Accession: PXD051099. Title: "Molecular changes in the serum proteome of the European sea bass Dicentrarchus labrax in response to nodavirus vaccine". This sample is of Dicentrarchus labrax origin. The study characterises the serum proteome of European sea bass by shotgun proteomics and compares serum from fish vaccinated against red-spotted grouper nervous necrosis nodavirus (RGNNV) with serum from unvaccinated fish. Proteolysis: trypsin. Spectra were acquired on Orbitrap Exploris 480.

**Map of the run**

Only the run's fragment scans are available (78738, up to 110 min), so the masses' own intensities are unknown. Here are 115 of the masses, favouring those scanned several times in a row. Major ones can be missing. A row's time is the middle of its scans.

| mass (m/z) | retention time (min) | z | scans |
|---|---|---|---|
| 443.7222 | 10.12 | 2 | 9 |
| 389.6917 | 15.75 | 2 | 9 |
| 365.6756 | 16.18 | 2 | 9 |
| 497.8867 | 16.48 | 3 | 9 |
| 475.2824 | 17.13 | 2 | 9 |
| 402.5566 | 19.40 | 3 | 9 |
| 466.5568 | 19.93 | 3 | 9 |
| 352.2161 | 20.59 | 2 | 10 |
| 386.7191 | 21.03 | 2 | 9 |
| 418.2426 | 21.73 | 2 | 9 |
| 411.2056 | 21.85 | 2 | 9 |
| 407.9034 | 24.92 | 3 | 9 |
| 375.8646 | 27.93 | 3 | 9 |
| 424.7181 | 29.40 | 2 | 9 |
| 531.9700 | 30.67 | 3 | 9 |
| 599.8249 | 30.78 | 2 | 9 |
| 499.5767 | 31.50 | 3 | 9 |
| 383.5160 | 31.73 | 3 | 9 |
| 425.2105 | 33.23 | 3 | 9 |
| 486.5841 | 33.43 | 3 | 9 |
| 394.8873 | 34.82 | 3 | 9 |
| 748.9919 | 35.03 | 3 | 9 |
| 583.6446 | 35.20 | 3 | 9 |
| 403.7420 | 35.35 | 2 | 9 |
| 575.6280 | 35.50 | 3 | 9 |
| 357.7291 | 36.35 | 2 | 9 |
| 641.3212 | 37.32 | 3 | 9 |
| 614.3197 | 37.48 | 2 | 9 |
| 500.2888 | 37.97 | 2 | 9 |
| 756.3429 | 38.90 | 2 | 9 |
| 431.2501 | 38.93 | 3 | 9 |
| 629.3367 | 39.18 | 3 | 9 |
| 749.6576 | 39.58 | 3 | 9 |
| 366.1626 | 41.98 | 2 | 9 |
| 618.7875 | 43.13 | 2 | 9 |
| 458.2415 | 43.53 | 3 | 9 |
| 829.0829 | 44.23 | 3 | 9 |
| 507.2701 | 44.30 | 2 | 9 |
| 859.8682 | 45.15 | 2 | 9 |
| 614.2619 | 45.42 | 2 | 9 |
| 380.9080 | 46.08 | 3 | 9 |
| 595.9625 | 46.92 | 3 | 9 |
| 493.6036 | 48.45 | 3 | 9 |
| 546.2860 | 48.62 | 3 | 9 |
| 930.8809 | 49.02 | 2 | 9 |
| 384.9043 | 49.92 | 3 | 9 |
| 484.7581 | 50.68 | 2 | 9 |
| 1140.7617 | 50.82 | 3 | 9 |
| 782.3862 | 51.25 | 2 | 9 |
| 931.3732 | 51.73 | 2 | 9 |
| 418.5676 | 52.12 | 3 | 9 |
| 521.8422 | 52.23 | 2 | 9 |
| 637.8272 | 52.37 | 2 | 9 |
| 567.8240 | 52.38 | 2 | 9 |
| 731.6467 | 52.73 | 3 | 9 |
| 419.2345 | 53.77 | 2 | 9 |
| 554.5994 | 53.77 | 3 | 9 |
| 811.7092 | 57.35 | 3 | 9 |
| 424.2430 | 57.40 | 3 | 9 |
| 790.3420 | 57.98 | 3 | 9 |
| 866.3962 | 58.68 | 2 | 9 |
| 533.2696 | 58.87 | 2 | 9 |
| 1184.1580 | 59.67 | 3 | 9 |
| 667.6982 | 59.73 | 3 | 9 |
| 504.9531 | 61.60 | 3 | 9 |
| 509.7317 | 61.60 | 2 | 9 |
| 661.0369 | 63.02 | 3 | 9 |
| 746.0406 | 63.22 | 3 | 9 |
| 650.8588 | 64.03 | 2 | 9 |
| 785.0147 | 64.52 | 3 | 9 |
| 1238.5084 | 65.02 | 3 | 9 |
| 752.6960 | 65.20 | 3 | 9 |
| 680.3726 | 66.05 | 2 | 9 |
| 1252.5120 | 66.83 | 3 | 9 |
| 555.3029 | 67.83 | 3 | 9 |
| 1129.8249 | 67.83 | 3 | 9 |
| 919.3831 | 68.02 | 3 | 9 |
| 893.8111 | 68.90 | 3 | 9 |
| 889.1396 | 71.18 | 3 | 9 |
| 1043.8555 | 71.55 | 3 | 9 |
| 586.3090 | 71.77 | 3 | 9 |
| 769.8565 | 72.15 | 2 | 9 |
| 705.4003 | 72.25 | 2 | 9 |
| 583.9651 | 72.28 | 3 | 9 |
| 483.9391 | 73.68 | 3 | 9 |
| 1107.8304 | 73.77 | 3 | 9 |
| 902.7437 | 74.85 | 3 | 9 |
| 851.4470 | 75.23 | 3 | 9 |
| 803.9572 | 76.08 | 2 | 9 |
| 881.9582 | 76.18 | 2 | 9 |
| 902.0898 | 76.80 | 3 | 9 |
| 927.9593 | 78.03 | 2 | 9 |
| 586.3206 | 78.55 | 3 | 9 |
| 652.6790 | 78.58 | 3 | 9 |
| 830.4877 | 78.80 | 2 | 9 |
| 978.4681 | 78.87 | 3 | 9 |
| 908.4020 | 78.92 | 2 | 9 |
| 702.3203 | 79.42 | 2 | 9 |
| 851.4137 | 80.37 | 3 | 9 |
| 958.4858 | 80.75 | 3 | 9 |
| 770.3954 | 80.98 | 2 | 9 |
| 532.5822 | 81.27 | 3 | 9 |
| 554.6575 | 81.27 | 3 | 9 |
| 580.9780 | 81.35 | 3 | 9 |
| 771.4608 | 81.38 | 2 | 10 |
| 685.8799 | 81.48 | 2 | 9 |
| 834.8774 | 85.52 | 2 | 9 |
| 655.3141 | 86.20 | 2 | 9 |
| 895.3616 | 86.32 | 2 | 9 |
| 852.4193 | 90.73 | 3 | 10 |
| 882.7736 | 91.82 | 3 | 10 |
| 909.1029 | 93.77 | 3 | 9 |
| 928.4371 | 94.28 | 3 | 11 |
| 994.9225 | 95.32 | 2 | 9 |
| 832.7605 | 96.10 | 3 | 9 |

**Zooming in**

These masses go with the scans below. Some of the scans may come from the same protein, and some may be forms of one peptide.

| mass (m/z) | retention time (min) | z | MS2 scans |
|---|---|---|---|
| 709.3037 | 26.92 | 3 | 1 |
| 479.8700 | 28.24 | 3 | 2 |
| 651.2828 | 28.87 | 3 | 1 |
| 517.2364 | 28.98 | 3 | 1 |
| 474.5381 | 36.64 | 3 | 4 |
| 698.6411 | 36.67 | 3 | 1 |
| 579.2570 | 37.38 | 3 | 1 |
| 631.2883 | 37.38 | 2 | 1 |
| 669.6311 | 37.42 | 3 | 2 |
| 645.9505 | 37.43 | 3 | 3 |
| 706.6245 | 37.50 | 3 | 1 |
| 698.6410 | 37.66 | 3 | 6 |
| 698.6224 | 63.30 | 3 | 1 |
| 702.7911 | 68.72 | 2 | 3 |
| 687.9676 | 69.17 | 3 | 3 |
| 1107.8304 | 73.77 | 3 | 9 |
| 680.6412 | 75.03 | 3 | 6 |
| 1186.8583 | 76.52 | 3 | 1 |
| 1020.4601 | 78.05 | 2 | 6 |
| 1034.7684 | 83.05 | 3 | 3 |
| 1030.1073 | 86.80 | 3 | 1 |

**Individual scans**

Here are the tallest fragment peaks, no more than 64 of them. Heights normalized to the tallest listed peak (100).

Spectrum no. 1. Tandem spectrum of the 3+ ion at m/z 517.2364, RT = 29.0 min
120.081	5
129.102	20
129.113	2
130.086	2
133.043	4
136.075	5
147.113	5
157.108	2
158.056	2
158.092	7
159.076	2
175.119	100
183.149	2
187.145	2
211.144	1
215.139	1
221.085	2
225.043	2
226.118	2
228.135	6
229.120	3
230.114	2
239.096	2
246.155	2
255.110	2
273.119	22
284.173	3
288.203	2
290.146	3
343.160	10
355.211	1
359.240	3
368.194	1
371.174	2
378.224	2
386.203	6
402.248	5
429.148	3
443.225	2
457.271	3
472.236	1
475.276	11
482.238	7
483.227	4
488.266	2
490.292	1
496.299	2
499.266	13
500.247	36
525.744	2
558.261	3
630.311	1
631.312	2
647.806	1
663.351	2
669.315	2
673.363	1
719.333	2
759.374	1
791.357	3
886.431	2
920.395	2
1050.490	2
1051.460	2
Interpretation: KC[Carbamidomethyl]PLMEC[Carbamidomethyl]EFAHK, probability 0.90
Source protein: Cystatin fetuin-B-type domain-containing protein (A0A8P4G3X5)
Matched peaks: 129.102 (y1-H2O+), 499.266 (b4+), 482.238 (b4-NH3+), 120.081 (imm F), 147.113 (y1+), 133.043 (imm C(cam)), 284.173 (y2+), 791.357 (y6+), 130.086 (y1-NH3+), 920.395 (y7+), 631.312 (y5+), 371.174 (b6-H2O++), 630.311 (b5+), 355.211 (y3+)

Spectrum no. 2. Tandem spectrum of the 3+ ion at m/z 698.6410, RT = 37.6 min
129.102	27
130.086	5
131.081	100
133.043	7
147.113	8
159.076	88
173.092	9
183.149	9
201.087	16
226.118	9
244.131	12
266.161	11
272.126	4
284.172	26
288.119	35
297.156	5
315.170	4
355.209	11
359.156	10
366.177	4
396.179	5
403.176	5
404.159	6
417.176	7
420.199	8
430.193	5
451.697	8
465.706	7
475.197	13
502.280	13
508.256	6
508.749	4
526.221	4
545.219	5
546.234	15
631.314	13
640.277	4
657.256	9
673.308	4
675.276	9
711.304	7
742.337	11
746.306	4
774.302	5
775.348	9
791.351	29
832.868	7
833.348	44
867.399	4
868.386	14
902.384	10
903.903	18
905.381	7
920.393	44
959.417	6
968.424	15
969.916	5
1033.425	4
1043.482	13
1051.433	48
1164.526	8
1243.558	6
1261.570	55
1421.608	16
Against scan 1, this peptide measures about 544.21 Da heavier. Recurring here: that scan's y1+, y2+, y3+, y5+, y6+ and y7+. Moved by the same mass: scan 1's b4+ to 1043.482 (b10+ here).
Interpretation: SAEAADKC[Carbamidomethyl]PLMEC[Carbamidomethyl]EFAHK, probability 0.99
Source protein: Cystatin fetuin-B-type domain-containing protein (A0A8P4G3X5)
Matched peaks: 131.081 (a2+), 159.076 (b2+), 1261.570 (y10+), 1051.433 (y8+), 920.393 (y7+), 833.348 (b8+), 288.119 (b3+), 791.351 (y6+), 129.102 (y1-H2O+), 284.172 (y2+), 903.903 (y15++), 201.087 (internal AE), 1421.608 (y11+), 968.424 (y16++), 868.386 (y14++), 631.314 (y5+), 475.197 (internal ADKC[Carbamidomethyl]), 1043.482 (b10+), 502.280 (y4+), 244.131 (internal DK), 355.209 (y3+), 266.161 (y2-H2O+), 902.384 (y7-H2O+), 359.156 (b4+), 173.092 (internal AE-CO), 775.348 (y12++), 147.113 (y1+), 451.697 (y7-H2O++), 1164.526 (y9+), 711.304 (y11++), 832.868 (y13++), 133.043 (imm C(cam)), 417.176 (b8++), 465.706 (b9++), 404.159 (internal DKC[Carbamidomethyl]), 959.417 (y16-H2O++), 1243.558 (y10-H2O+), 396.179 (y6++), 545.219 (b6+), 430.193 (b5+), 130.086 (y1-NH3+), 526.221 (y8++), 1033.425 (y8-H2O+), 272.126 (internal AEA)

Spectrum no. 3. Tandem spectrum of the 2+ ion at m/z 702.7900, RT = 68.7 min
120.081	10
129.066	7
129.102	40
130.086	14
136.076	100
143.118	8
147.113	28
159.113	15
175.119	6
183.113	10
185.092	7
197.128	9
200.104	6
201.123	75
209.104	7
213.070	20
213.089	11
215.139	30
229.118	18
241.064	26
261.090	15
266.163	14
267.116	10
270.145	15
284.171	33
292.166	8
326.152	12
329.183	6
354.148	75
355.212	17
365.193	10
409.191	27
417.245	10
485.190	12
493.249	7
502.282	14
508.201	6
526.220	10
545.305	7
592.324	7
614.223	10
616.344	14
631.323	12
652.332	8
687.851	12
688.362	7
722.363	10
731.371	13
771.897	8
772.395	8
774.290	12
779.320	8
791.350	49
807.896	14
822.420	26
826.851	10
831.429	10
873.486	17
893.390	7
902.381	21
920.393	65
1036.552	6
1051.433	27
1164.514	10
Against scan 1, this peptide measures about 145.12 Da lighter. Shared peaks include that scan's y1+, y2+, y3+, y5+, y6+ and y7+. Shifted by that mass: that scan's b4+ to 354.148 (b3+ here), b5+ to 485.190 (b4+ here).
Interpretation: C[Pyro-carbamidomethyl]PLMEC[Carbamidomethyl]EFAHK, probability 0.75
Source protein: Cystatin fetuin-B-type domain-containing protein (A0A8P4G3X5), if the peptide is right
Matched peaks: 354.148 (b3+), 920.393 (y7+), 791.350 (y6+), 129.102 (y1-H2O+), 284.171 (y2+), 147.113 (y1+), 1051.433 (y8+), 241.064 (b2+), 902.381 (y7-H2O+), 213.070 (a2+), 355.212 (y3+), 261.090 (internal ME), 130.086 (y1-NH3+), 502.282 (y4+), 266.163 (y2-H2O+), 326.152 (a3+), 485.190 (b4+), 631.323 (y5+), 526.220 (y8++), 1164.514 (y9+), 120.081 (imm F), 209.104 (internal AH)

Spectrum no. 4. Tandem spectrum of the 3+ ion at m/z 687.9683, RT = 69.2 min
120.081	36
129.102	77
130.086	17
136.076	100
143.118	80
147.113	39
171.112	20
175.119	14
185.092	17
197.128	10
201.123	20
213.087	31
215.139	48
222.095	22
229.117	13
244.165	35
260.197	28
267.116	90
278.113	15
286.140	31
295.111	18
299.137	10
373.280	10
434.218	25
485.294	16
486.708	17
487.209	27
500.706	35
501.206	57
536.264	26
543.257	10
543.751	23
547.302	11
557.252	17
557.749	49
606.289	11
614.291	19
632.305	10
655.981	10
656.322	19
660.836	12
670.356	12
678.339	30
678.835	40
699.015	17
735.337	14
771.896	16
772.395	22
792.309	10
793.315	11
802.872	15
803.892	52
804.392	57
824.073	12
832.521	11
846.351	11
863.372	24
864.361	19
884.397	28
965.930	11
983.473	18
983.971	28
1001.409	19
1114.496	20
Interpretation: MYYNVEYTIQETTC[Carbamidomethyl]PK with a sodium ion in place of a proton (+21.982 Da) (unlocalised), probability 0.40
Source protein: Cystatin fetuin-B-type domain-containing protein (A0A8P4G3X5), if the peptide is right
Matched peaks: 136.076 (imm Y), 267.116 (a2+), 129.102 (y1-H2O+), 147.113 (y1+), 244.165 (y2+), 884.397 (y14++), 295.111 (b2+), 130.086 (y1-NH3+), 802.872 (y13++), 606.289 (y5+), 965.930 (y15++)

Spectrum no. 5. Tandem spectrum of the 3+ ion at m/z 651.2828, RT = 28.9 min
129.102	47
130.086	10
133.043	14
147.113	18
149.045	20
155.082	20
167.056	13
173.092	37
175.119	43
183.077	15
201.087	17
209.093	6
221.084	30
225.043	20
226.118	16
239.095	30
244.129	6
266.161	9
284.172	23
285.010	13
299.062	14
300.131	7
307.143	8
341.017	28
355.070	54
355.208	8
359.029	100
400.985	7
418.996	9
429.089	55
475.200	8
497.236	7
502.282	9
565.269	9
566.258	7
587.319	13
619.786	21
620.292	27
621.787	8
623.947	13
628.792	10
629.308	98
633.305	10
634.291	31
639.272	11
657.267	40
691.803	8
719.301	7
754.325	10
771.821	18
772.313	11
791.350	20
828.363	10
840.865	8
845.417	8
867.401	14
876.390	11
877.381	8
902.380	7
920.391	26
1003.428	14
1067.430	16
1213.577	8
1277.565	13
Compared with scan 2, this peptide measures about 142.07 Da lighter. Shared peaks include scan 2's y1+, y2+, y3+, y4+, y6+ and y7+.
Interpretation: EAADKC[Carbamidomethyl]PLM[Oxidation]EC[Carbamidomethyl]EFAHK, probability 0.99
Source protein: Cystatin fetuin-B-type domain-containing protein (A0A8P4G3X5)
Matched peaks: 129.102 (y1-H2O+), 657.267 (b6-H2O+), 173.092 (a2+), 920.391 (y7+), 284.172 (y2+), 791.350 (y6+), 147.113 (y1+), 201.087 (b2+), 1067.430 (y8+), 183.077 (b2-H2O+), 867.401 (b8-H2O+), 1003.428 (y8-CH4SO+), 133.043 (imm C(cam)), 1277.565 (y10+), 876.390 (y14++), 754.325 (b7-H2O+), 130.086 (y1-NH3+), 502.282 (y4+), 266.161 (y2-H2O+), 475.200 (internal ADKC[Carbamidomethyl]), 355.208 (y3+), 840.865 (y13++), 902.380 (y7-H2O+), 719.301 (y11++), 497.236 (b5-H2O+), 244.129 (a3+)

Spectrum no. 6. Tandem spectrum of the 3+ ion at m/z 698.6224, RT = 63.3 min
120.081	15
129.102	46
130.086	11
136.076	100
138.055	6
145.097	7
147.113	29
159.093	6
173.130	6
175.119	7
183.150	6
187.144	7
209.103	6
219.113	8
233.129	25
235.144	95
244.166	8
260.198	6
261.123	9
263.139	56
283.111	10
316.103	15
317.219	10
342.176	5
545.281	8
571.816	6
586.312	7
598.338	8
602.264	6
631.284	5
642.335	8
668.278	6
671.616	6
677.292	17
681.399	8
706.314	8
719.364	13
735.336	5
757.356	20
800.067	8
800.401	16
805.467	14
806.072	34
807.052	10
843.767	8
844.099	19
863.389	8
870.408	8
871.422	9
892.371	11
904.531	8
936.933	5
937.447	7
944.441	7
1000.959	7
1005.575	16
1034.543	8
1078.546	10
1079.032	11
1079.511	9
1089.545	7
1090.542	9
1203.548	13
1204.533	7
Interpretation: M[Oxidation]YYNVEYTIQETTC[Carbamidomethyl]PK + a calcium ion in place of two protons (+37.947 Da) (site open), probability 0.35
Source protein: Cystatin fetuin-B-type domain-containing protein (A0A8P4G3X5), if the peptide is right
Matched peaks: 136.076 (imm Y), 129.102 (y1-H2O+), 147.113 (y1+), 677.292 (precursor-CH4SO+++), 130.086 (y1-NH3+), 892.371 (y14++), 283.111 (a2+), 244.166 (y2+), 863.389 (y7+), 735.336 (y6+)

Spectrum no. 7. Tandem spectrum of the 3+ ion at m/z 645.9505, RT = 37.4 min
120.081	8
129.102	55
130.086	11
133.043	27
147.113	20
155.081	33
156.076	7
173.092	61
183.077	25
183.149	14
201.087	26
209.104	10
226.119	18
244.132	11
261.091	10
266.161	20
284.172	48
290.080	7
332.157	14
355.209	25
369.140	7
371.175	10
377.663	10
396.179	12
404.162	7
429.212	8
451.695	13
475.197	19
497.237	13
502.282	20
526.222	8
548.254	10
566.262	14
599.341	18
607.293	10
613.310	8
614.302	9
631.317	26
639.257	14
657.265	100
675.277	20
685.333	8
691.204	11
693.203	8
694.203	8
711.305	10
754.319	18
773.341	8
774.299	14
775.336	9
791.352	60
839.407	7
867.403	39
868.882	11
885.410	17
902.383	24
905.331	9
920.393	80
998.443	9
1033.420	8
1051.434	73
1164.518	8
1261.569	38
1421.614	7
Relative to scan 5, this peptide measures about 16.00 Da lighter. Recurring here: scan 5's b2+, y1+, y2+, y3+, y4+, y6+ and y7+. Moved by the same mass, divided by the ion's charge: scan 5's y8+ to 1051.434, y10+ to 1261.569, y11++ to 711.305.
Interpretation: EAADKC[Carbamidomethyl]PLMEC[Carbamidomethyl]EFAHK, probability 0.99
Source protein: Cystatin fetuin-B-type domain-containing protein (A0A8P4G3X5)
Matched peaks: 657.265 (b6-H2O+), 920.393 (y7+), 1051.434 (y8+), 173.092 (a2+), 791.352 (y6+), 129.102 (y1-H2O+), 284.172 (y2+), 867.403 (b8-H2O+), 1261.569 (y10+), 133.043 (imm C(cam)), 631.317 (y5+), 201.087 (b2+), 355.209 (y3+), 183.077 (b2-H2O+), 902.383 (y7-H2O+), 502.282 (y4+), 675.277 (b6+), 266.161 (y2-H2O+), 147.113 (y1+), 475.197 (internal ADKC[Carbamidomethyl]), 754.319 (b7-H2O+), 885.410 (b8+), 497.237 (b5-H2O+), 451.695 (y7-H2O++), 396.179 (y6++), 244.132 (a3+), 130.086 (y1-NH3+), 711.305 (y11++), 209.104 (internal AH), 377.663 (b7-H2O++), 371.175 (internal C[Carbamidomethyl]PL), 261.091 (internal ME), 998.443 (b9-H2O+), 1033.420 (y8-H2O+), 1164.518 (y9+), 526.222 (y8++), 613.310 (y5-H2O+), 120.081 (imm F), 773.341 (y6-H2O+), 290.080 (internal EC[Carbamidomethyl]), 369.140 (b4-H2O+), 404.162 (internal DKC[Carbamidomethyl]), 1421.614 (y11+)

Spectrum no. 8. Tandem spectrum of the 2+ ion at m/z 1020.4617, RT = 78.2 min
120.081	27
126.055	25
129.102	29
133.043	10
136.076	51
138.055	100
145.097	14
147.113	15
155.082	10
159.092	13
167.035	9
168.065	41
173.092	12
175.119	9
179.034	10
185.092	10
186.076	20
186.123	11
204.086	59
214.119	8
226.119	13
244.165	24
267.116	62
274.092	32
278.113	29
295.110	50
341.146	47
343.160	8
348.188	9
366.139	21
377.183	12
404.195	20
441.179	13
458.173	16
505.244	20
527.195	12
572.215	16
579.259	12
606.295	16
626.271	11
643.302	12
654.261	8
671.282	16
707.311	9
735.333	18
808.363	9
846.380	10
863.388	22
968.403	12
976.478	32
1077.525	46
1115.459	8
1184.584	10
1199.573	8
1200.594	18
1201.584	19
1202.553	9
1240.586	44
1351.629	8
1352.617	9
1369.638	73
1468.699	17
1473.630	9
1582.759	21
Interpretation: MYYNVEYTIQETTC[Carbamidomethyl]PK, probability 0.99
Source protein: Cystatin fetuin-B-type domain-containing protein (A0A8P4G3X5)
Matched peaks: 1369.638 (y11+), 267.116 (a2+), 136.076 (imm Y), 295.110 (b2+), 1077.525 (y9+), 1240.586 (y10+), 976.478 (y8+), 278.113 (internal YN), 129.102 (y1-H2O+), 244.165 (y2+), 863.388 (y7+), 1582.759 (y13+), 505.244 (y4+), 404.195 (y3+), 735.333 (y6+), 1468.699 (y12+), 671.282 (b5+), 572.215 (b4+), 606.295 (y5+), 458.173 (b3+), 147.113 (y1+), 441.179 (internal YYN), 377.183 (internal YNV), 186.123 (internal NV-CO), 133.043 (imm C(cam)), 1352.617 (y11-NH3+), 1351.629 (y11-H2O+), 654.261 (b5-NH3+), 214.119 (internal NV), 343.160 (internal NVE)

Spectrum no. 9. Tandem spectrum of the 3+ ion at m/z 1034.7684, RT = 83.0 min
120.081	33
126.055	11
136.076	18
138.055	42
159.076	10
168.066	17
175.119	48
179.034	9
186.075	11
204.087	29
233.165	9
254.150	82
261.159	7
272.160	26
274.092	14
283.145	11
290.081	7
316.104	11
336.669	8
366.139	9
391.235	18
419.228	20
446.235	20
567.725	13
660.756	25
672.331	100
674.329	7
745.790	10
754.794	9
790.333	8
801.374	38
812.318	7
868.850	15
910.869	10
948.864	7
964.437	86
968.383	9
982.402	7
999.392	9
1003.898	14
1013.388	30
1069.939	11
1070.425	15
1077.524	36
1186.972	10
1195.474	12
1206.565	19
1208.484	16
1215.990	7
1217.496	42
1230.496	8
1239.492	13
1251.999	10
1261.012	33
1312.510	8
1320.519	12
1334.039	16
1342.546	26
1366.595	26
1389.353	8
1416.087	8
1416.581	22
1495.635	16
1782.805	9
Interpretation: ASLFYSPTNDADTSVEC[Carbamidomethyl]EIYEPEAAER + a potassium ion in place of a proton (+37.956 Da) (site open), probability 0.90
Source protein: Cystatin fetuin-B-type domain-containing protein (A0A8P4G3X5)
Matched peaks: 672.331 (y6+), 964.437 (y8+), 254.150 (b3-H2O+), 175.119 (y1+), 1217.496 (y21++), 801.374 (y7+), 1077.524 (y9+), 1261.012 (y22++), 120.081 (imm F), 1342.546 (y23++), 272.160 (b3+), 1366.595 (y11+), 1416.581 (y24++ 13C), 446.235 (y4+), 419.228 (b4+), 1206.565 (y10+), 136.076 (imm Y), 391.235 (a4+), 1495.635 (y12+), 1334.039 (y23-NH3++), 1208.484 (y21-H2O++), 1003.898 (y17++), 1320.519 (b12+), 1251.999 (y22-H2O++), 159.076 (b2+), 1782.805 (y15+), 233.165 (internal LF-CO), 968.383 (y16++), 1416.087 (y24++), 336.669 (y6++), 261.159 (internal LF), 290.081 (internal EC[Carbamidomethyl])

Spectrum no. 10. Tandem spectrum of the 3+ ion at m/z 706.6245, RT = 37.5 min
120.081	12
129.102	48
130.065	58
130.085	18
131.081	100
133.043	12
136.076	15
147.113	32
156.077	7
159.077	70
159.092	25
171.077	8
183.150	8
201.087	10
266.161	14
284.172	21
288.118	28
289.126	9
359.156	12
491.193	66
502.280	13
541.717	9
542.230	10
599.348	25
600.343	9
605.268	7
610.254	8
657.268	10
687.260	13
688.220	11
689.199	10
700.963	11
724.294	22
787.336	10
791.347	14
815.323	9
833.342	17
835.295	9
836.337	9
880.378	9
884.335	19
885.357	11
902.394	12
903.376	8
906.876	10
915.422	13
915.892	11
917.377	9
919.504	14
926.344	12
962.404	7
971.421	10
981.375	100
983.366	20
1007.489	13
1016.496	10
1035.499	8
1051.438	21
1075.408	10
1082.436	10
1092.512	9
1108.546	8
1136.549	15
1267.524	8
Compared with scan 2, this peptide measures about 23.95 Da heavier. Shared peaks include scan 2's b2+, b3+, b4+, b8+, y1+, y2+ and y4+. Moved by the same mass, divided by the ion's charge: that scan's y8+ to 1075.408, y12++ to 787.336, y14++ to 880.378, y15++ to 915.892.
Interpretation: SAEAADKC[Carbamidomethyl]PLMEC[Carbamidomethyl]EFAHK and an aluminium ion in place of three protons (+23.958 Da), position not fixed by the fragments, probability 0.90
Source protein: Cystatin fetuin-B-type domain-containing protein (A0A8P4G3X5)
Matched peaks: 131.081 (a2+), 159.077 (b2+), 129.102 (y1-H2O+), 147.113 (y1+), 288.118 (b3+), 284.172 (y2+), 130.085 (y1-NH3+), 833.342 (b8+), 266.161 (y2-H2O+), 502.280 (y4+), 133.043 (imm C(cam)), 120.081 (imm F), 926.344 (y7-H2O+), 359.156 (b4+), 700.963 (precursor-NH3+++), 915.892 (y15++), 787.336 (y12++), 1075.408 (y8+), 906.876 (y15-H2O++), 815.323 (y6+), 836.337 (y13-NH3++), 880.378 (y14++), 1267.524 (y10-H2O+)

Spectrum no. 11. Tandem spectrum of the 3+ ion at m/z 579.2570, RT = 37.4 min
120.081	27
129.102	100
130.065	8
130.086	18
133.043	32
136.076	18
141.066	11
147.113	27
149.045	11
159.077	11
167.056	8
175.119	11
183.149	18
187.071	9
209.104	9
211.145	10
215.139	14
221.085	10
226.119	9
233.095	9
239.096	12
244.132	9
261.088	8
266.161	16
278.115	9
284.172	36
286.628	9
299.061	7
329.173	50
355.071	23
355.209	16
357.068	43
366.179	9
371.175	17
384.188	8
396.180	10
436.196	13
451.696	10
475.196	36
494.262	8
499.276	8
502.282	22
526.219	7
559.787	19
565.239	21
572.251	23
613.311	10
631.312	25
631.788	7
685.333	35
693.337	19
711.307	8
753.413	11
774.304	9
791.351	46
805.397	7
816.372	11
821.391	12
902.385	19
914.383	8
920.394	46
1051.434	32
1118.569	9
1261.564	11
Relative to scan 1, the neutral mass is about 186.06 Da heavier. Recurring here: scan 1's y1+, y2+, y3+, y6+ and y7+. Shifted by that mass: scan 1's b4+ to 685.333 (b6+ here), b5+ to 816.372 (b7+ here).
Interpretation: ADKC[Carbamidomethyl]PLMEC[Carbamidomethyl]EFAHK, probability 0.99
Source protein: Cystatin fetuin-B-type domain-containing protein (A0A8P4G3X5)
Matched peaks: 129.102 (y1-H2O+), 920.394 (y7+), 791.351 (y6+), 475.196 (b4+), 284.172 (y2+), 685.333 (b6+), 133.043 (imm C(cam)), 1051.434 (y8+), 147.113 (y1+), 120.081 (imm F), 572.251 (b5+), 502.282 (y4+), 902.385 (y7-H2O+), 183.149 (internal PL-CO), 130.086 (y1-NH3+), 371.175 (internal C[Carbamidomethyl]PL), 266.161 (y2-H2O+), 355.209 (y3+), 159.077 (a2+), 816.372 (b7+), 1261.564 (y10+), 451.696 (y7-H2O++), 211.145 (internal PL), 396.180 (y6++), 613.311 (y5-H2O+), 278.115 (b5-NH3++), 286.628 (b5++), 187.071 (b2+), 209.104 (internal AH), 711.307 (y11++), 526.219 (y8++)

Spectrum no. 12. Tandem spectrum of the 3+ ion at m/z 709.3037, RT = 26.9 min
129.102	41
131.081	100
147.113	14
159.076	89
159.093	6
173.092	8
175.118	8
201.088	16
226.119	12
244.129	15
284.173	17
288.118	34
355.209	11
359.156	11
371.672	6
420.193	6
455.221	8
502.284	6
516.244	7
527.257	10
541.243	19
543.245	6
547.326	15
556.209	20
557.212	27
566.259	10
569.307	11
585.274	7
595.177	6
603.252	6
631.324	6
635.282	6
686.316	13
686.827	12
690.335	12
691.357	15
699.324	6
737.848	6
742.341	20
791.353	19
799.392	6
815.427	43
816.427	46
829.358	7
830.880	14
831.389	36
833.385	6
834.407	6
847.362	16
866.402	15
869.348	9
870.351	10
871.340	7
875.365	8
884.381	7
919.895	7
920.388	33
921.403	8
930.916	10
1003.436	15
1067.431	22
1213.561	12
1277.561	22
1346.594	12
Interpretation: SAEAADKC[Carbamidomethyl]P[Oxidation]LM[Oxidation]EC[Carbamidomethyl]EFAHK, probability 0.35
Source protein: Cystatin fetuin-B-type domain-containing protein (A0A8P4G3X5), if the peptide is right
Matched peaks: 131.081 (a2+), 159.076 (b2+), 129.102 (y1-H2O+), 288.118 (b3+), 920.388 (y7+), 1067.431 (y8+), 791.353 (y6+), 284.173 (y2+), 1003.436 (y8-CH4SO+), 147.113 (y1+), 355.209 (y3+), 359.156 (b4+), 875.365 (y14-H2O++), 884.381 (y14++), 919.895 (y15++), 631.324 (y5+), 502.284 (y4+)

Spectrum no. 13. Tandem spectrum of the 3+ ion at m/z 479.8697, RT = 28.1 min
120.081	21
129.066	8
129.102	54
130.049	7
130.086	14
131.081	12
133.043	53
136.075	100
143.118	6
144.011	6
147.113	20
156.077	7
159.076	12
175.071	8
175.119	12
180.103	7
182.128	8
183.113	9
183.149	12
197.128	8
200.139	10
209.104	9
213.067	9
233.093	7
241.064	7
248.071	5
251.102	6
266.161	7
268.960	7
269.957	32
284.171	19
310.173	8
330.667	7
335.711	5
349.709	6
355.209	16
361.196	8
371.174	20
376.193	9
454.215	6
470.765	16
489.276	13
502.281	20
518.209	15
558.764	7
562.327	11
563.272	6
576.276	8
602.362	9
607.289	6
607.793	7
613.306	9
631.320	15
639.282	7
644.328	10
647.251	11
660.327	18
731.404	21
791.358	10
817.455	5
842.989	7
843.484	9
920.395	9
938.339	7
Relative to scan 5, the neutral mass is about 514.24 Da lighter. Recurring here: that scan's y1+, y2+, y3+, y4+, y6+ and y7+.
Interpretation: C[Carbamidomethyl]PLM[Oxidation]EC[Carbamidomethyl]EFAHK, probability 0.99
Source protein: Cystatin fetuin-B-type domain-containing protein (A0A8P4G3X5)
Matched peaks: 129.102 (y1-H2O+), 133.043 (a1+), 120.081 (imm F), 502.281 (y4+), 147.113 (y1+), 371.174 (b3+), 284.171 (y2+), 355.209 (y3+), 631.320 (y5+), 518.209 (b4+), 130.086 (y1-NH3+), 647.251 (b5+), 791.358 (y6+), 613.306 (y5-H2O+), 920.395 (y7+), 266.161 (y2-H2O+), 639.282 (y10++), 607.793 (y10-CH4SO++ 13C), 607.289 (y10-CH4SO++), 454.215 (b4-CH4SO+)

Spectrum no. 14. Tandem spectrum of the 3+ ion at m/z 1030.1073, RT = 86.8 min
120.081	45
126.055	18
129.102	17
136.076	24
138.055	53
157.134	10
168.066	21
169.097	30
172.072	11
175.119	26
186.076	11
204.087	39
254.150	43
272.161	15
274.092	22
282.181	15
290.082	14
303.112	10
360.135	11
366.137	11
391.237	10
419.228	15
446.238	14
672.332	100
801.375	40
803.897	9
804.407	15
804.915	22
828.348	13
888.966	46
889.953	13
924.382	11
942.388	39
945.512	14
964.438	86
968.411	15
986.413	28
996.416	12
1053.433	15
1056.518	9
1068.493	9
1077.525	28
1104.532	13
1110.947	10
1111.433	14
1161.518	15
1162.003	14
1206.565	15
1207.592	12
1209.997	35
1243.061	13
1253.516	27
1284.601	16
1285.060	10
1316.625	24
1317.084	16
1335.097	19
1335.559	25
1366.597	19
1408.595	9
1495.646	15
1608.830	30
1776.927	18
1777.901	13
Interpretation: ASLFYSPTNDADTSVEC[Carbamidomethyl]EIYEPEAAER plus an aluminium ion in place of three protons (+23.958 Da), site not determined, probability 0.40
Source protein: Cystatin fetuin-B-type domain-containing protein (A0A8P4G3X5), if the peptide is right
Matched peaks: 672.332 (y6+), 964.438 (y8+), 120.081 (imm F), 254.150 (b3-H2O+), 801.375 (y7+), 1077.525 (y9+), 175.119 (y1+), 136.076 (imm Y), 1366.597 (y11+), 419.228 (b4+), 1495.646 (y12+), 272.161 (b3+), 1206.565 (y10+), 1111.433 (y19++), 446.238 (y4+), 391.237 (a4+)

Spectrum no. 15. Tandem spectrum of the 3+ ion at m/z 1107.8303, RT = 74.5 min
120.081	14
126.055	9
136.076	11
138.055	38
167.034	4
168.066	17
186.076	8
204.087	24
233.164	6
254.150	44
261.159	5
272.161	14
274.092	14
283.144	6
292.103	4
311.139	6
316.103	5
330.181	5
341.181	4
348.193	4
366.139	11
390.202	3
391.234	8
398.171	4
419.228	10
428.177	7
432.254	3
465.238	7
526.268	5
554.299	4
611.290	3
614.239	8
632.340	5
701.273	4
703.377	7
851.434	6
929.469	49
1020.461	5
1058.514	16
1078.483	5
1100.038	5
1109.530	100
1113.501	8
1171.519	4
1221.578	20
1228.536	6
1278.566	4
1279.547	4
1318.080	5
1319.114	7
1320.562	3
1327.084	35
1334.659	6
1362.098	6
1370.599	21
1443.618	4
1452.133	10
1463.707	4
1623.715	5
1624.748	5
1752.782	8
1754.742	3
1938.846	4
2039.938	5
Compared with scan 9, this peptide measures about 219.19 Da heavier. Shared peaks include scan 9's b3+ and b4+. Moved by the same mass, divided by the ion's charge: scan 9's y17++ to 1113.501 (y19++ here), y21++ to 1327.084 (y23++ here), y22++ to 1370.599 (y24++ here), y23++ to 1452.133 (y25++ here).
Interpretation: ASLFYSPTNDADTSVEC[Carbamidomethyl]EIYEPEAAEREK, probability 0.99
Source protein: Cystatin fetuin-B-type domain-containing protein (A0A8P4G3X5)
Matched peaks: 929.469 (y8+), 254.150 (b3-H2O+), 1327.084 (y23++), 1370.599 (y24++), 1221.578 (y10+), 1058.514 (y9+), 120.081 (imm F), 272.161 (b3+), 136.076 (imm Y), 1452.133 (y25++), 419.228 (b4+), 1113.501 (y19++), 391.234 (a4+), 1752.782 (y14+), 614.239 (internal PTNDAD), 703.377 (y6+), 465.238 (y8++), 428.177 (internal PTND), 1362.098 (y24-NH3++), 1334.659 (y11+), 283.144 (internal FY-CO), 311.139 (internal FY), 233.164 (internal LF-CO), 1318.080 (y23-H2O++), 1078.483 (b10-H2O+), 632.340 (y5+), 2039.938 (y17+), 330.181 (internal SLF-H2O), 1020.461 (y17++), 261.159 (internal LF), 1623.715 (y13+), 348.193 (internal SLF), 1443.618 (y25-NH3++), 1938.846 (y16+), 398.171 (internal FYS), 1278.566 (y22++), 1463.707 (y12+), 432.254 (y3+), 611.290 (y10++)

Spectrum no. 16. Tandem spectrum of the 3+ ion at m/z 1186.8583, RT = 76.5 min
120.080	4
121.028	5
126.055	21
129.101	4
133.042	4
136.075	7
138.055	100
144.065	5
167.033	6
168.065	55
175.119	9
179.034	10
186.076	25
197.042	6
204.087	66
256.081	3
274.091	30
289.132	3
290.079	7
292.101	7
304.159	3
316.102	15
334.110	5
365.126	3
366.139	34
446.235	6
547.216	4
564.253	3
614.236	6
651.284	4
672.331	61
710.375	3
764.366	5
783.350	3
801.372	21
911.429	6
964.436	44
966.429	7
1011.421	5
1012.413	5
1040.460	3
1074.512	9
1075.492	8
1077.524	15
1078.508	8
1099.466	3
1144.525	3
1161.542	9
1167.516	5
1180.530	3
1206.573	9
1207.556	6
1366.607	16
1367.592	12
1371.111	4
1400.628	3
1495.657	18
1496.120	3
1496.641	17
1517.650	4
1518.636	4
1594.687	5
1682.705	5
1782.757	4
Interpretation: GFC[Carbamidomethyl]KASLFYSPTNDADTSVEC[Carbamidomethyl]EIYEPEAAER as its M+2 isotope, probability 0.99
Source protein: Cystatin fetuin-B-type domain-containing protein (A0A8P4G3X5)
Matched peaks: 672.331 (y6+), 964.436 (y8+), 801.372 (y7+), 1495.657 (y12+), 1366.607 (y11+), 1077.524 (y9+), 175.119 (y1+), 1206.573 (y10+), 1074.512 (b9+), 1161.542 (b10+), 136.075 (imm Y), 446.235 (y4+), 911.429 (b8+), 1682.705 (b30-H2O++), 764.366 (b7+), 1594.687 (y13+), 120.080 (imm F), 133.042 (imm C(cam)), 651.284 (b6+), 1782.757 (y15+), 564.253 (b5+), 783.350 (y7-H2O+), 1180.530 (precursor-NH3+++), 1099.466 (y19++), 365.126 (b3+), 304.159 (y2+), 1144.525 (b10-NH3+)

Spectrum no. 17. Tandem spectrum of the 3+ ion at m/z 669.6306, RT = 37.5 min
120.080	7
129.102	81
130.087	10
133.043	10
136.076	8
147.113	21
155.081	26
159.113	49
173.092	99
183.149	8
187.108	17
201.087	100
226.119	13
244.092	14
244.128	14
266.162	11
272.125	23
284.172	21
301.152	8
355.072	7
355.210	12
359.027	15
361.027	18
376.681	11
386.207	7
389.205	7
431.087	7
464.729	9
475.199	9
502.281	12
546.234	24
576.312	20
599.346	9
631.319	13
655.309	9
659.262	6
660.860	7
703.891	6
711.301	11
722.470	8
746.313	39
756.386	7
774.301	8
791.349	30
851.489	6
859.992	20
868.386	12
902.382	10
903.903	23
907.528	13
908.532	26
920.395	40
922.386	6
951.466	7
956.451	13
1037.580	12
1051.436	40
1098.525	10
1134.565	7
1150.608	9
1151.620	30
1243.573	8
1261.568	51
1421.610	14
Against scan 7, this peptide measures about 71.04 Da heavier. The peaks in common include scan 7's y4+, y5+, y6+, y7+, y8+, y10+, y11+ and y11++. Shifted by that mass: scan 7's b2+ to 272.125 (b3+ here), b6+ to 746.313 (b7+ here), b8+ to 956.451 (b9+ here).
Interpretation: AEAADKC[Carbamidomethyl]PLMEC[Carbamidomethyl]EFAHK, probability 0.99
Source protein: Cystatin fetuin-B-type domain-containing protein (A0A8P4G3X5)
Matched peaks: 201.087 (b2+), 173.092 (a2+), 129.102 (y1-H2O+), 1261.568 (y10+), 1051.436 (y8+), 920.395 (y7+), 746.313 (b7+), 791.349 (y6+), 272.125 (b3+), 903.903 (y15++), 284.172 (y2+), 147.113 (y1+), 244.128 (a3+), 1421.610 (y11+), 631.319 (y5+), 956.451 (b9+), 868.386 (y14++), 355.210 (y3+), 502.281 (y4+), 266.162 (y2-H2O+), 711.301 (y11++), 130.087 (y1-NH3+), 902.382 (y7-H2O+), 133.043 (imm C(cam)), 475.199 (internal ADKC[Carbamidomethyl]), 1243.573 (y10-H2O+), 386.207 (internal AADK), 120.080 (imm F), 922.386 (b16-NH3++)

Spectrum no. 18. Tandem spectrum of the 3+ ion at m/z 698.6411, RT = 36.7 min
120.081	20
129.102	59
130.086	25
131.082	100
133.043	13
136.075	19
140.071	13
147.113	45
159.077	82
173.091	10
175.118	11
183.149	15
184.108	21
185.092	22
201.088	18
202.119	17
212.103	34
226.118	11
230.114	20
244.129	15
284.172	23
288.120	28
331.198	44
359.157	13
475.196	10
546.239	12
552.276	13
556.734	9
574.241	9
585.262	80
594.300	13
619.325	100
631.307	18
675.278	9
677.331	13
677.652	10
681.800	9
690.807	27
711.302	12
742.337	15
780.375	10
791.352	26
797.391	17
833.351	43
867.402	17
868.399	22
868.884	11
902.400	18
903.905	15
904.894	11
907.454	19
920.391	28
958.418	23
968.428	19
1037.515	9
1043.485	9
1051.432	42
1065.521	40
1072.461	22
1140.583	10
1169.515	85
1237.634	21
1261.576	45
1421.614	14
The same precursor as scan 2. Recurring here: that scan's y6+, y7+, y8+, y10+, y11+, y11++, y15++ and y16++.
Interpretation: SAEAADKC[Carbamidomethyl]PLMEC[Carbamidomethyl]EFAHK, probability 0.99
Source protein: Cystatin fetuin-B-type domain-containing protein (A0A8P4G3X5)
Matched peaks: 131.082 (a2+), 159.077 (b2+), 129.102 (y1-H2O+), 1261.576 (y10+), 147.113 (y1+), 833.351 (b8+), 1051.432 (y8+), 288.120 (b3+), 920.391 (y7+), 791.352 (y6+), 130.086 (y1-NH3+), 284.172 (y2+), 120.081 (imm F), 968.428 (y16++), 903.905 (y15++), 1421.614 (y11+), 359.157 (b4+), 133.043 (imm C(cam)), 711.302 (y11++), 475.196 (internal ADKC[Carbamidomethyl]), 1043.485 (b10+), 574.241 (y9-NH3++)

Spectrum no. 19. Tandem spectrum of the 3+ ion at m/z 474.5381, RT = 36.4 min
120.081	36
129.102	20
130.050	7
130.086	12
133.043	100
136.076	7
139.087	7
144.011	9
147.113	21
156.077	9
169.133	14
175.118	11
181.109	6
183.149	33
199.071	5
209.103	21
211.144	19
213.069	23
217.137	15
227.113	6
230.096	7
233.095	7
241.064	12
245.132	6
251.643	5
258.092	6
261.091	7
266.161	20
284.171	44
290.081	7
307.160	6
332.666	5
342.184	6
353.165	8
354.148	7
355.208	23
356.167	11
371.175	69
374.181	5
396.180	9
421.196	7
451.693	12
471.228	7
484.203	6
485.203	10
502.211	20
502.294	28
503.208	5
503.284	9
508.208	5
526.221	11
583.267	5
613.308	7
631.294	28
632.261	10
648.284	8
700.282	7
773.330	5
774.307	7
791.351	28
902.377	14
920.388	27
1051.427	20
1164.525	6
Compared with scan 13, this peptide measures about 15.99 Da lighter. The peaks in common include scan 13's b3+, y1+, y2+, y3+, y6+ and y7+. Moved by the same mass, divided by the ion's charge: scan 13's b4+ to 502.211, y10++ to 631.294.
Interpretation: C[Carbamidomethyl]PLMEC[Carbamidomethyl]EFAHK, probability 0.99
Source protein: Cystatin fetuin-B-type domain-containing protein (A0A8P4G3X5)
Matched peaks: 133.043 (a1+), 371.175 (b3+), 284.171 (y2+), 120.081 (imm F), 183.149 (internal PL-CO), 791.351 (y6+), 631.294 (y10++), 920.388 (y7+), 355.208 (y3+), 147.113 (y1+), 209.103 (internal AH), 1051.427 (y8+), 502.211 (b4+), 266.161 (y2-H2O+), 129.102 (y1-H2O+), 211.144 (internal PL), 217.137 (internal LM-CO), 902.377 (y7-H2O+), 130.086 (y1-NH3+), 451.693 (y7-H2O++), 526.221 (y8++), 396.180 (y6++), 353.165 (b3-H2O+), 233.095 (internal ME-CO), 613.308 (y5-H2O+), 290.081 (internal EC[Carbamidomethyl]), 421.196 (y10+++), 230.096 (a2+), 261.091 (internal ME), 471.228 (internal PLME), 307.160 (y5-H2O++), 342.184 (internal PLM), 258.092 (b2+), 181.109 (internal AH-CO), 245.132 (internal LM), 484.203 (b4-H2O+), 1164.525 (y9+), 773.330 (y6-H2O+), 251.643 (y4++)

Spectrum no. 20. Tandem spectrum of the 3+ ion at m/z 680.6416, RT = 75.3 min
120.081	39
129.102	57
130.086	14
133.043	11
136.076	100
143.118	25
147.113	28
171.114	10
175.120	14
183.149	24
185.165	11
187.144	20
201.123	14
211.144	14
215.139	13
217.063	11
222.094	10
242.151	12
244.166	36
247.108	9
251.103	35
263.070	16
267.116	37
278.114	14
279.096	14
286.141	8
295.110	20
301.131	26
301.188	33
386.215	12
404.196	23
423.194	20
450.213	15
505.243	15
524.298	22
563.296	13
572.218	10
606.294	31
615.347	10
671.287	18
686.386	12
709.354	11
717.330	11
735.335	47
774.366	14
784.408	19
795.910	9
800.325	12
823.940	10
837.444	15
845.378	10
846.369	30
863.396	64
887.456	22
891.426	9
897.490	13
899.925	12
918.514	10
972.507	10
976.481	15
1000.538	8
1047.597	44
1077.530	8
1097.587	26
The same neutral mass as scan 8, at another charge, but 3 min earlier. Recurring here: that scan's y2+, y3+, y4+, y5+, y6+, y7+, y8+ and y9+.
Interpretation: MYYNVEYTIQETTC[Carbamidomethyl]PK, probability 0.99
Source protein: Cystatin fetuin-B-type domain-containing protein (A0A8P4G3X5)
Matched peaks: 136.076 (imm Y), 863.396 (y7+), 129.102 (y1-H2O+), 735.335 (y6+), 267.116 (a2+), 244.166 (y2+), 606.294 (y5+), 846.369 (y7-NH3+), 147.113 (y1+), 404.196 (y3+), 423.194 (y7-H2O++), 187.144 (internal TI-CO), 295.110 (b2+), 671.287 (b5+), 976.481 (y8+), 505.243 (y4+), 278.114 (internal YN), 130.086 (y1-NH3+), 215.139 (internal TI), 242.151 (internal IQ), 800.325 (b6+), 717.330 (y6-H2O+), 133.043 (imm C(cam)), 845.378 (y7-H2O+), 572.218 (b4+), 1077.530 (y9+)

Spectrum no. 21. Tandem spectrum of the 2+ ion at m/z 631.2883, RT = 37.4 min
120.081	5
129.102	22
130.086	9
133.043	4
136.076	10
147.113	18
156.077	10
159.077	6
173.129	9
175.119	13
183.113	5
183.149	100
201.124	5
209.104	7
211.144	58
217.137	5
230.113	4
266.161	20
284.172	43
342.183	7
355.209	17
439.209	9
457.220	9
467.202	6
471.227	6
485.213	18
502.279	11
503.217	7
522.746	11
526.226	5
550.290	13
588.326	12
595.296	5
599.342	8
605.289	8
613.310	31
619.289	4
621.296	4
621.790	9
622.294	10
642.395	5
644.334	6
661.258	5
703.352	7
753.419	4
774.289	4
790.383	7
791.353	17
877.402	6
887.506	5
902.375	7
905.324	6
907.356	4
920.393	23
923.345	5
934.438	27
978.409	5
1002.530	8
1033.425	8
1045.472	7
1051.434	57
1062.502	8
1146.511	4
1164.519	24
Against scan 19, this peptide measures about 160.03 Da lighter. The peaks in common include that scan's y1+, y2+, y3+, y6+, y7+, y8+, y8++ and y9+. Moved by the same mass: that scan's b3+ to 211.144 (b2+ here), b4+ to 342.183 (b3+ here).
Interpretation: PLMEC[Carbamidomethyl]EFAHK, probability 0.99
Source protein: Cystatin fetuin-B-type domain-containing protein (A0A8P4G3X5)
Matched peaks: 183.149 (a2+), 211.144 (b2+), 1051.434 (y8+), 284.172 (y2+), 613.310 (y5-H2O+), 1164.519 (y9+), 920.393 (y7+), 129.102 (y1-H2O+), 266.161 (y2-H2O+), 485.213 (internal EFAH), 147.113 (y1+), 791.353 (y6+), 355.209 (y3+), 502.279 (y4+), 130.086 (y1-NH3+), 1033.425 (y8-H2O+), 902.375 (y7-H2O+), 209.104 (internal AH), 342.183 (b3+), 471.227 (b4+), 120.081 (imm F), 978.409 (b8+), 526.226 (y8++), 133.043 (imm C(cam)), 1146.511 (y9-H2O+)

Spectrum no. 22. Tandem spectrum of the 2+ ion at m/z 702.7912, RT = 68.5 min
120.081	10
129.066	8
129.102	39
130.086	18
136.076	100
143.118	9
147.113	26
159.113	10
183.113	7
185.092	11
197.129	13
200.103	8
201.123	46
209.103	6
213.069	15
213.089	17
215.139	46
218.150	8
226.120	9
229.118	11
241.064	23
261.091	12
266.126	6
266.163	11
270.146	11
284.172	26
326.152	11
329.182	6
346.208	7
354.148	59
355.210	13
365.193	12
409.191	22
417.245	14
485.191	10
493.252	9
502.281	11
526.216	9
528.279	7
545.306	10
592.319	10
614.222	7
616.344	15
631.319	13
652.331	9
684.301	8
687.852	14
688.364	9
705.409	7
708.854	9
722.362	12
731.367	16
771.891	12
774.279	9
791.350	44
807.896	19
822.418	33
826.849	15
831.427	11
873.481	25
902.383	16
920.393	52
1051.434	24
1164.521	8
Relative to scan 19, the neutral mass is about 17.02 Da lighter. The peaks in common include scan 19's y1+, y2+, y3+, y6+, y7+, y8+, y8++ and y9+. Moved by the same mass: that scan's b2+ to 241.064, b3+ to 354.148, b4+ to 485.191.
Interpretation: C[Pyro-carbamidomethyl]PLMEC[Carbamidomethyl]EFAHK, probability 0.75
Source protein: Cystatin fetuin-B-type domain-containing protein (A0A8P4G3X5), if the peptide is right
Matched peaks: 354.148 (b3+), 920.393 (y7+), 791.350 (y6+), 129.102 (y1-H2O+), 284.172 (y2+), 147.113 (y1+), 1051.434 (y8+), 241.064 (b2+), 130.086 (y1-NH3+), 902.383 (y7-H2O+), 213.069 (a2+), 355.210 (y3+), 631.319 (y5+), 266.163 (y2-H2O+), 326.152 (a3+), 502.281 (y4+), 485.191 (b4+), 120.081 (imm F), 526.216 (y8++), 1164.521 (y9+)

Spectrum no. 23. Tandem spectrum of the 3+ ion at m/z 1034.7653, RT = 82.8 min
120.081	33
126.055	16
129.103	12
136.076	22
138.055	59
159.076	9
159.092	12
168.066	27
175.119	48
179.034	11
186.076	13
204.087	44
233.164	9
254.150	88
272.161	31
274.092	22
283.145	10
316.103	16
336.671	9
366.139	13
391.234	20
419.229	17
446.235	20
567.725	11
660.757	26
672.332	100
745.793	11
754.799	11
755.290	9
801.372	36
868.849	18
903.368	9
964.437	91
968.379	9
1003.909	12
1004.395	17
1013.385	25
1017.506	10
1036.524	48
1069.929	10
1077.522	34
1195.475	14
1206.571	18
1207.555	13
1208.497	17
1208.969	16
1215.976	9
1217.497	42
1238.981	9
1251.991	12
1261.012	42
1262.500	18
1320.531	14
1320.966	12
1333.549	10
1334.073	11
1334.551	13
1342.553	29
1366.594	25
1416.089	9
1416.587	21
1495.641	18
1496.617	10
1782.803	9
Same precursor as scan 9 and at about the same time. A modification may sit on another residue here, which would move the fragments between the two sites. Shared peaks include scan 9's y12+, y15+, y16++, y17++, y21++, y22++, y23++ and y24++.
Interpretation: ASLFYSPTNDADTSVEC[Carbamidomethyl]EIYEPEAAER + a calcium ion in place of two protons (+37.947 Da) (site open), probability 0.90
Source protein: Cystatin fetuin-B-type domain-containing protein (A0A8P4G3X5)
Matched peaks: 672.332 (y6+), 964.437 (y8+), 254.150 (b3-H2O+), 175.119 (y1+), 1261.012 (y22++), 1217.497 (y21++), 801.372 (y7+), 1077.522 (y9+), 120.081 (imm F), 272.161 (b3+), 1342.553 (y23++), 1366.594 (y11+), 136.076 (imm Y), 1416.587 (y24++ 13C), 391.234 (a4+), 446.235 (y4+), 1495.641 (y12+), 1206.571 (y10+), 1208.497 (y21-H2O++), 419.229 (b4+), 1208.969 (y21-NH3++), 1320.531 (b12+), 1251.991 (y22-H2O++), 1003.909 (y17++), 1333.549 (y23-H2O++), 1416.089 (y24++), 159.076 (b2+), 1782.803 (y15+), 968.379 (y16++), 336.671 (y6++)

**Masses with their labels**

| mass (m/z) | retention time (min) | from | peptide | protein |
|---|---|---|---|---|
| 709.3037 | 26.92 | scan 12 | SAEAADKC[Carbamidomethyl]P[Oxidation]LM[Oxidation]EC[Carbamidomethyl]EFAHK (only a guess) | Cystatin fetuin-B-type domain-containing protein (A0A8P4G3X5), if the peptide is right |
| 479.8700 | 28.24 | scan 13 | C[Carbamidomethyl]PLM[Oxidation]EC[Carbamidomethyl]EFAHK | Cystatin fetuin-B-type domain-containing protein (A0A8P4G3X5) |
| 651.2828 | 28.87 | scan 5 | EAADKC[Carbamidomethyl]PLM[Oxidation]EC[Carbamidomethyl]EFAHK | Cystatin fetuin-B-type domain-containing protein (A0A8P4G3X5) |
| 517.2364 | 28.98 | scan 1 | KC[Carbamidomethyl]PLMEC[Carbamidomethyl]EFAHK | Cystatin fetuin-B-type domain-containing protein (A0A8P4G3X5) |
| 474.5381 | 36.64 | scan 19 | C[Carbamidomethyl]PLMEC[Carbamidomethyl]EFAHK | Cystatin fetuin-B-type domain-containing protein (A0A8P4G3X5) |
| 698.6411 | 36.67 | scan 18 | SAEAADKC[Carbamidomethyl]PLMEC[Carbamidomethyl]EFAHK | Cystatin fetuin-B-type domain-containing protein (A0A8P4G3X5) |
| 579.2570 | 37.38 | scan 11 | ADKC[Carbamidomethyl]PLMEC[Carbamidomethyl]EFAHK | Cystatin fetuin-B-type domain-containing protein (A0A8P4G3X5) |
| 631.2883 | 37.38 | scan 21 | PLMEC[Carbamidomethyl]EFAHK | Cystatin fetuin-B-type domain-containing protein (A0A8P4G3X5) |
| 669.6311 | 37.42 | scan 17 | AEAADKC[Carbamidomethyl]PLMEC[Carbamidomethyl]EFAHK | Cystatin fetuin-B-type domain-containing protein (A0A8P4G3X5) |
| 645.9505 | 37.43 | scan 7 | EAADKC[Carbamidomethyl]PLMEC[Carbamidomethyl]EFAHK | Cystatin fetuin-B-type domain-containing protein (A0A8P4G3X5) |
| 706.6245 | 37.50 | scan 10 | SAEAADKC[Carbamidomethyl]PLMEC[Carbamidomethyl]EFAHK and an aluminium ion in place of three protons (+23.958 Da), position not fixed by the fragments | Cystatin fetuin-B-type domain-containing protein (A0A8P4G3X5) |
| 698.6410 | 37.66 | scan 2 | SAEAADKC[Carbamidomethyl]PLMEC[Carbamidomethyl]EFAHK | Cystatin fetuin-B-type domain-containing protein (A0A8P4G3X5) |
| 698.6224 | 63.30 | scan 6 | M[Oxidation]YYNVEYTIQETTC[Carbamidomethyl]PK with a calcium ion in place of two protons (+37.947 Da); the site is not settled (only a guess) | Cystatin fetuin-B-type domain-containing protein (A0A8P4G3X5), if the peptide is right |
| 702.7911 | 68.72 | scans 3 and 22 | C[Pyro-carbamidomethyl]PLMEC[Carbamidomethyl]EFAHK (uncertain) | Cystatin fetuin-B-type domain-containing protein (A0A8P4G3X5), if the peptide is right |
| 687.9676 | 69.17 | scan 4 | MYYNVEYTIQETTC[Carbamidomethyl]PK plus a sodium ion in place of a proton (+21.982 Da), site not determined (only a guess) | Cystatin fetuin-B-type domain-containing protein (A0A8P4G3X5), if the peptide is right |
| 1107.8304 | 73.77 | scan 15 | ASLFYSPTNDADTSVEC[Carbamidomethyl]EIYEPEAAEREK | Cystatin fetuin-B-type domain-containing protein (A0A8P4G3X5) |
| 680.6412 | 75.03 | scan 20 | MYYNVEYTIQETTC[Carbamidomethyl]PK | Cystatin fetuin-B-type domain-containing protein (A0A8P4G3X5) |
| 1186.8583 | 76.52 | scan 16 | GFC[Carbamidomethyl]KASLFYSPTNDADTSVEC[Carbamidomethyl]EIYEPEAAER as its M+2 isotope | Cystatin fetuin-B-type domain-containing protein (A0A8P4G3X5) |
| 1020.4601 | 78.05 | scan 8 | MYYNVEYTIQETTC[Carbamidomethyl]PK | Cystatin fetuin-B-type domain-containing protein (A0A8P4G3X5) |
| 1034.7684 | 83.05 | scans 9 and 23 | ASLFYSPTNDADTSVEC[Carbamidomethyl]EIYEPEAAER with a potassium ion in place of a proton (+37.956 Da) (unlocalised) | Cystatin fetuin-B-type domain-containing protein (A0A8P4G3X5) |
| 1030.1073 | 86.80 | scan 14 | ASLFYSPTNDADTSVEC[Carbamidomethyl]EIYEPEAAER plus an aluminium ion in place of three protons (+23.958 Da), site not determined (only a guess) | Cystatin fetuin-B-type domain-containing protein (A0A8P4G3X5), if the peptide is right |

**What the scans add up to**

- Scans 1, 2, 5, 7, 8, 9, 10, 11, 13, 15, 16, 17, 18, 19, 20, 21 and 23: 11 peptides of Cystatin fetuin-B-type domain-containing protein (A0A8P4G3X5). These scans cover residues 200-266 of its 508 residues. Scans 3, 4, 6, 12, 14 and 22 may belong here too.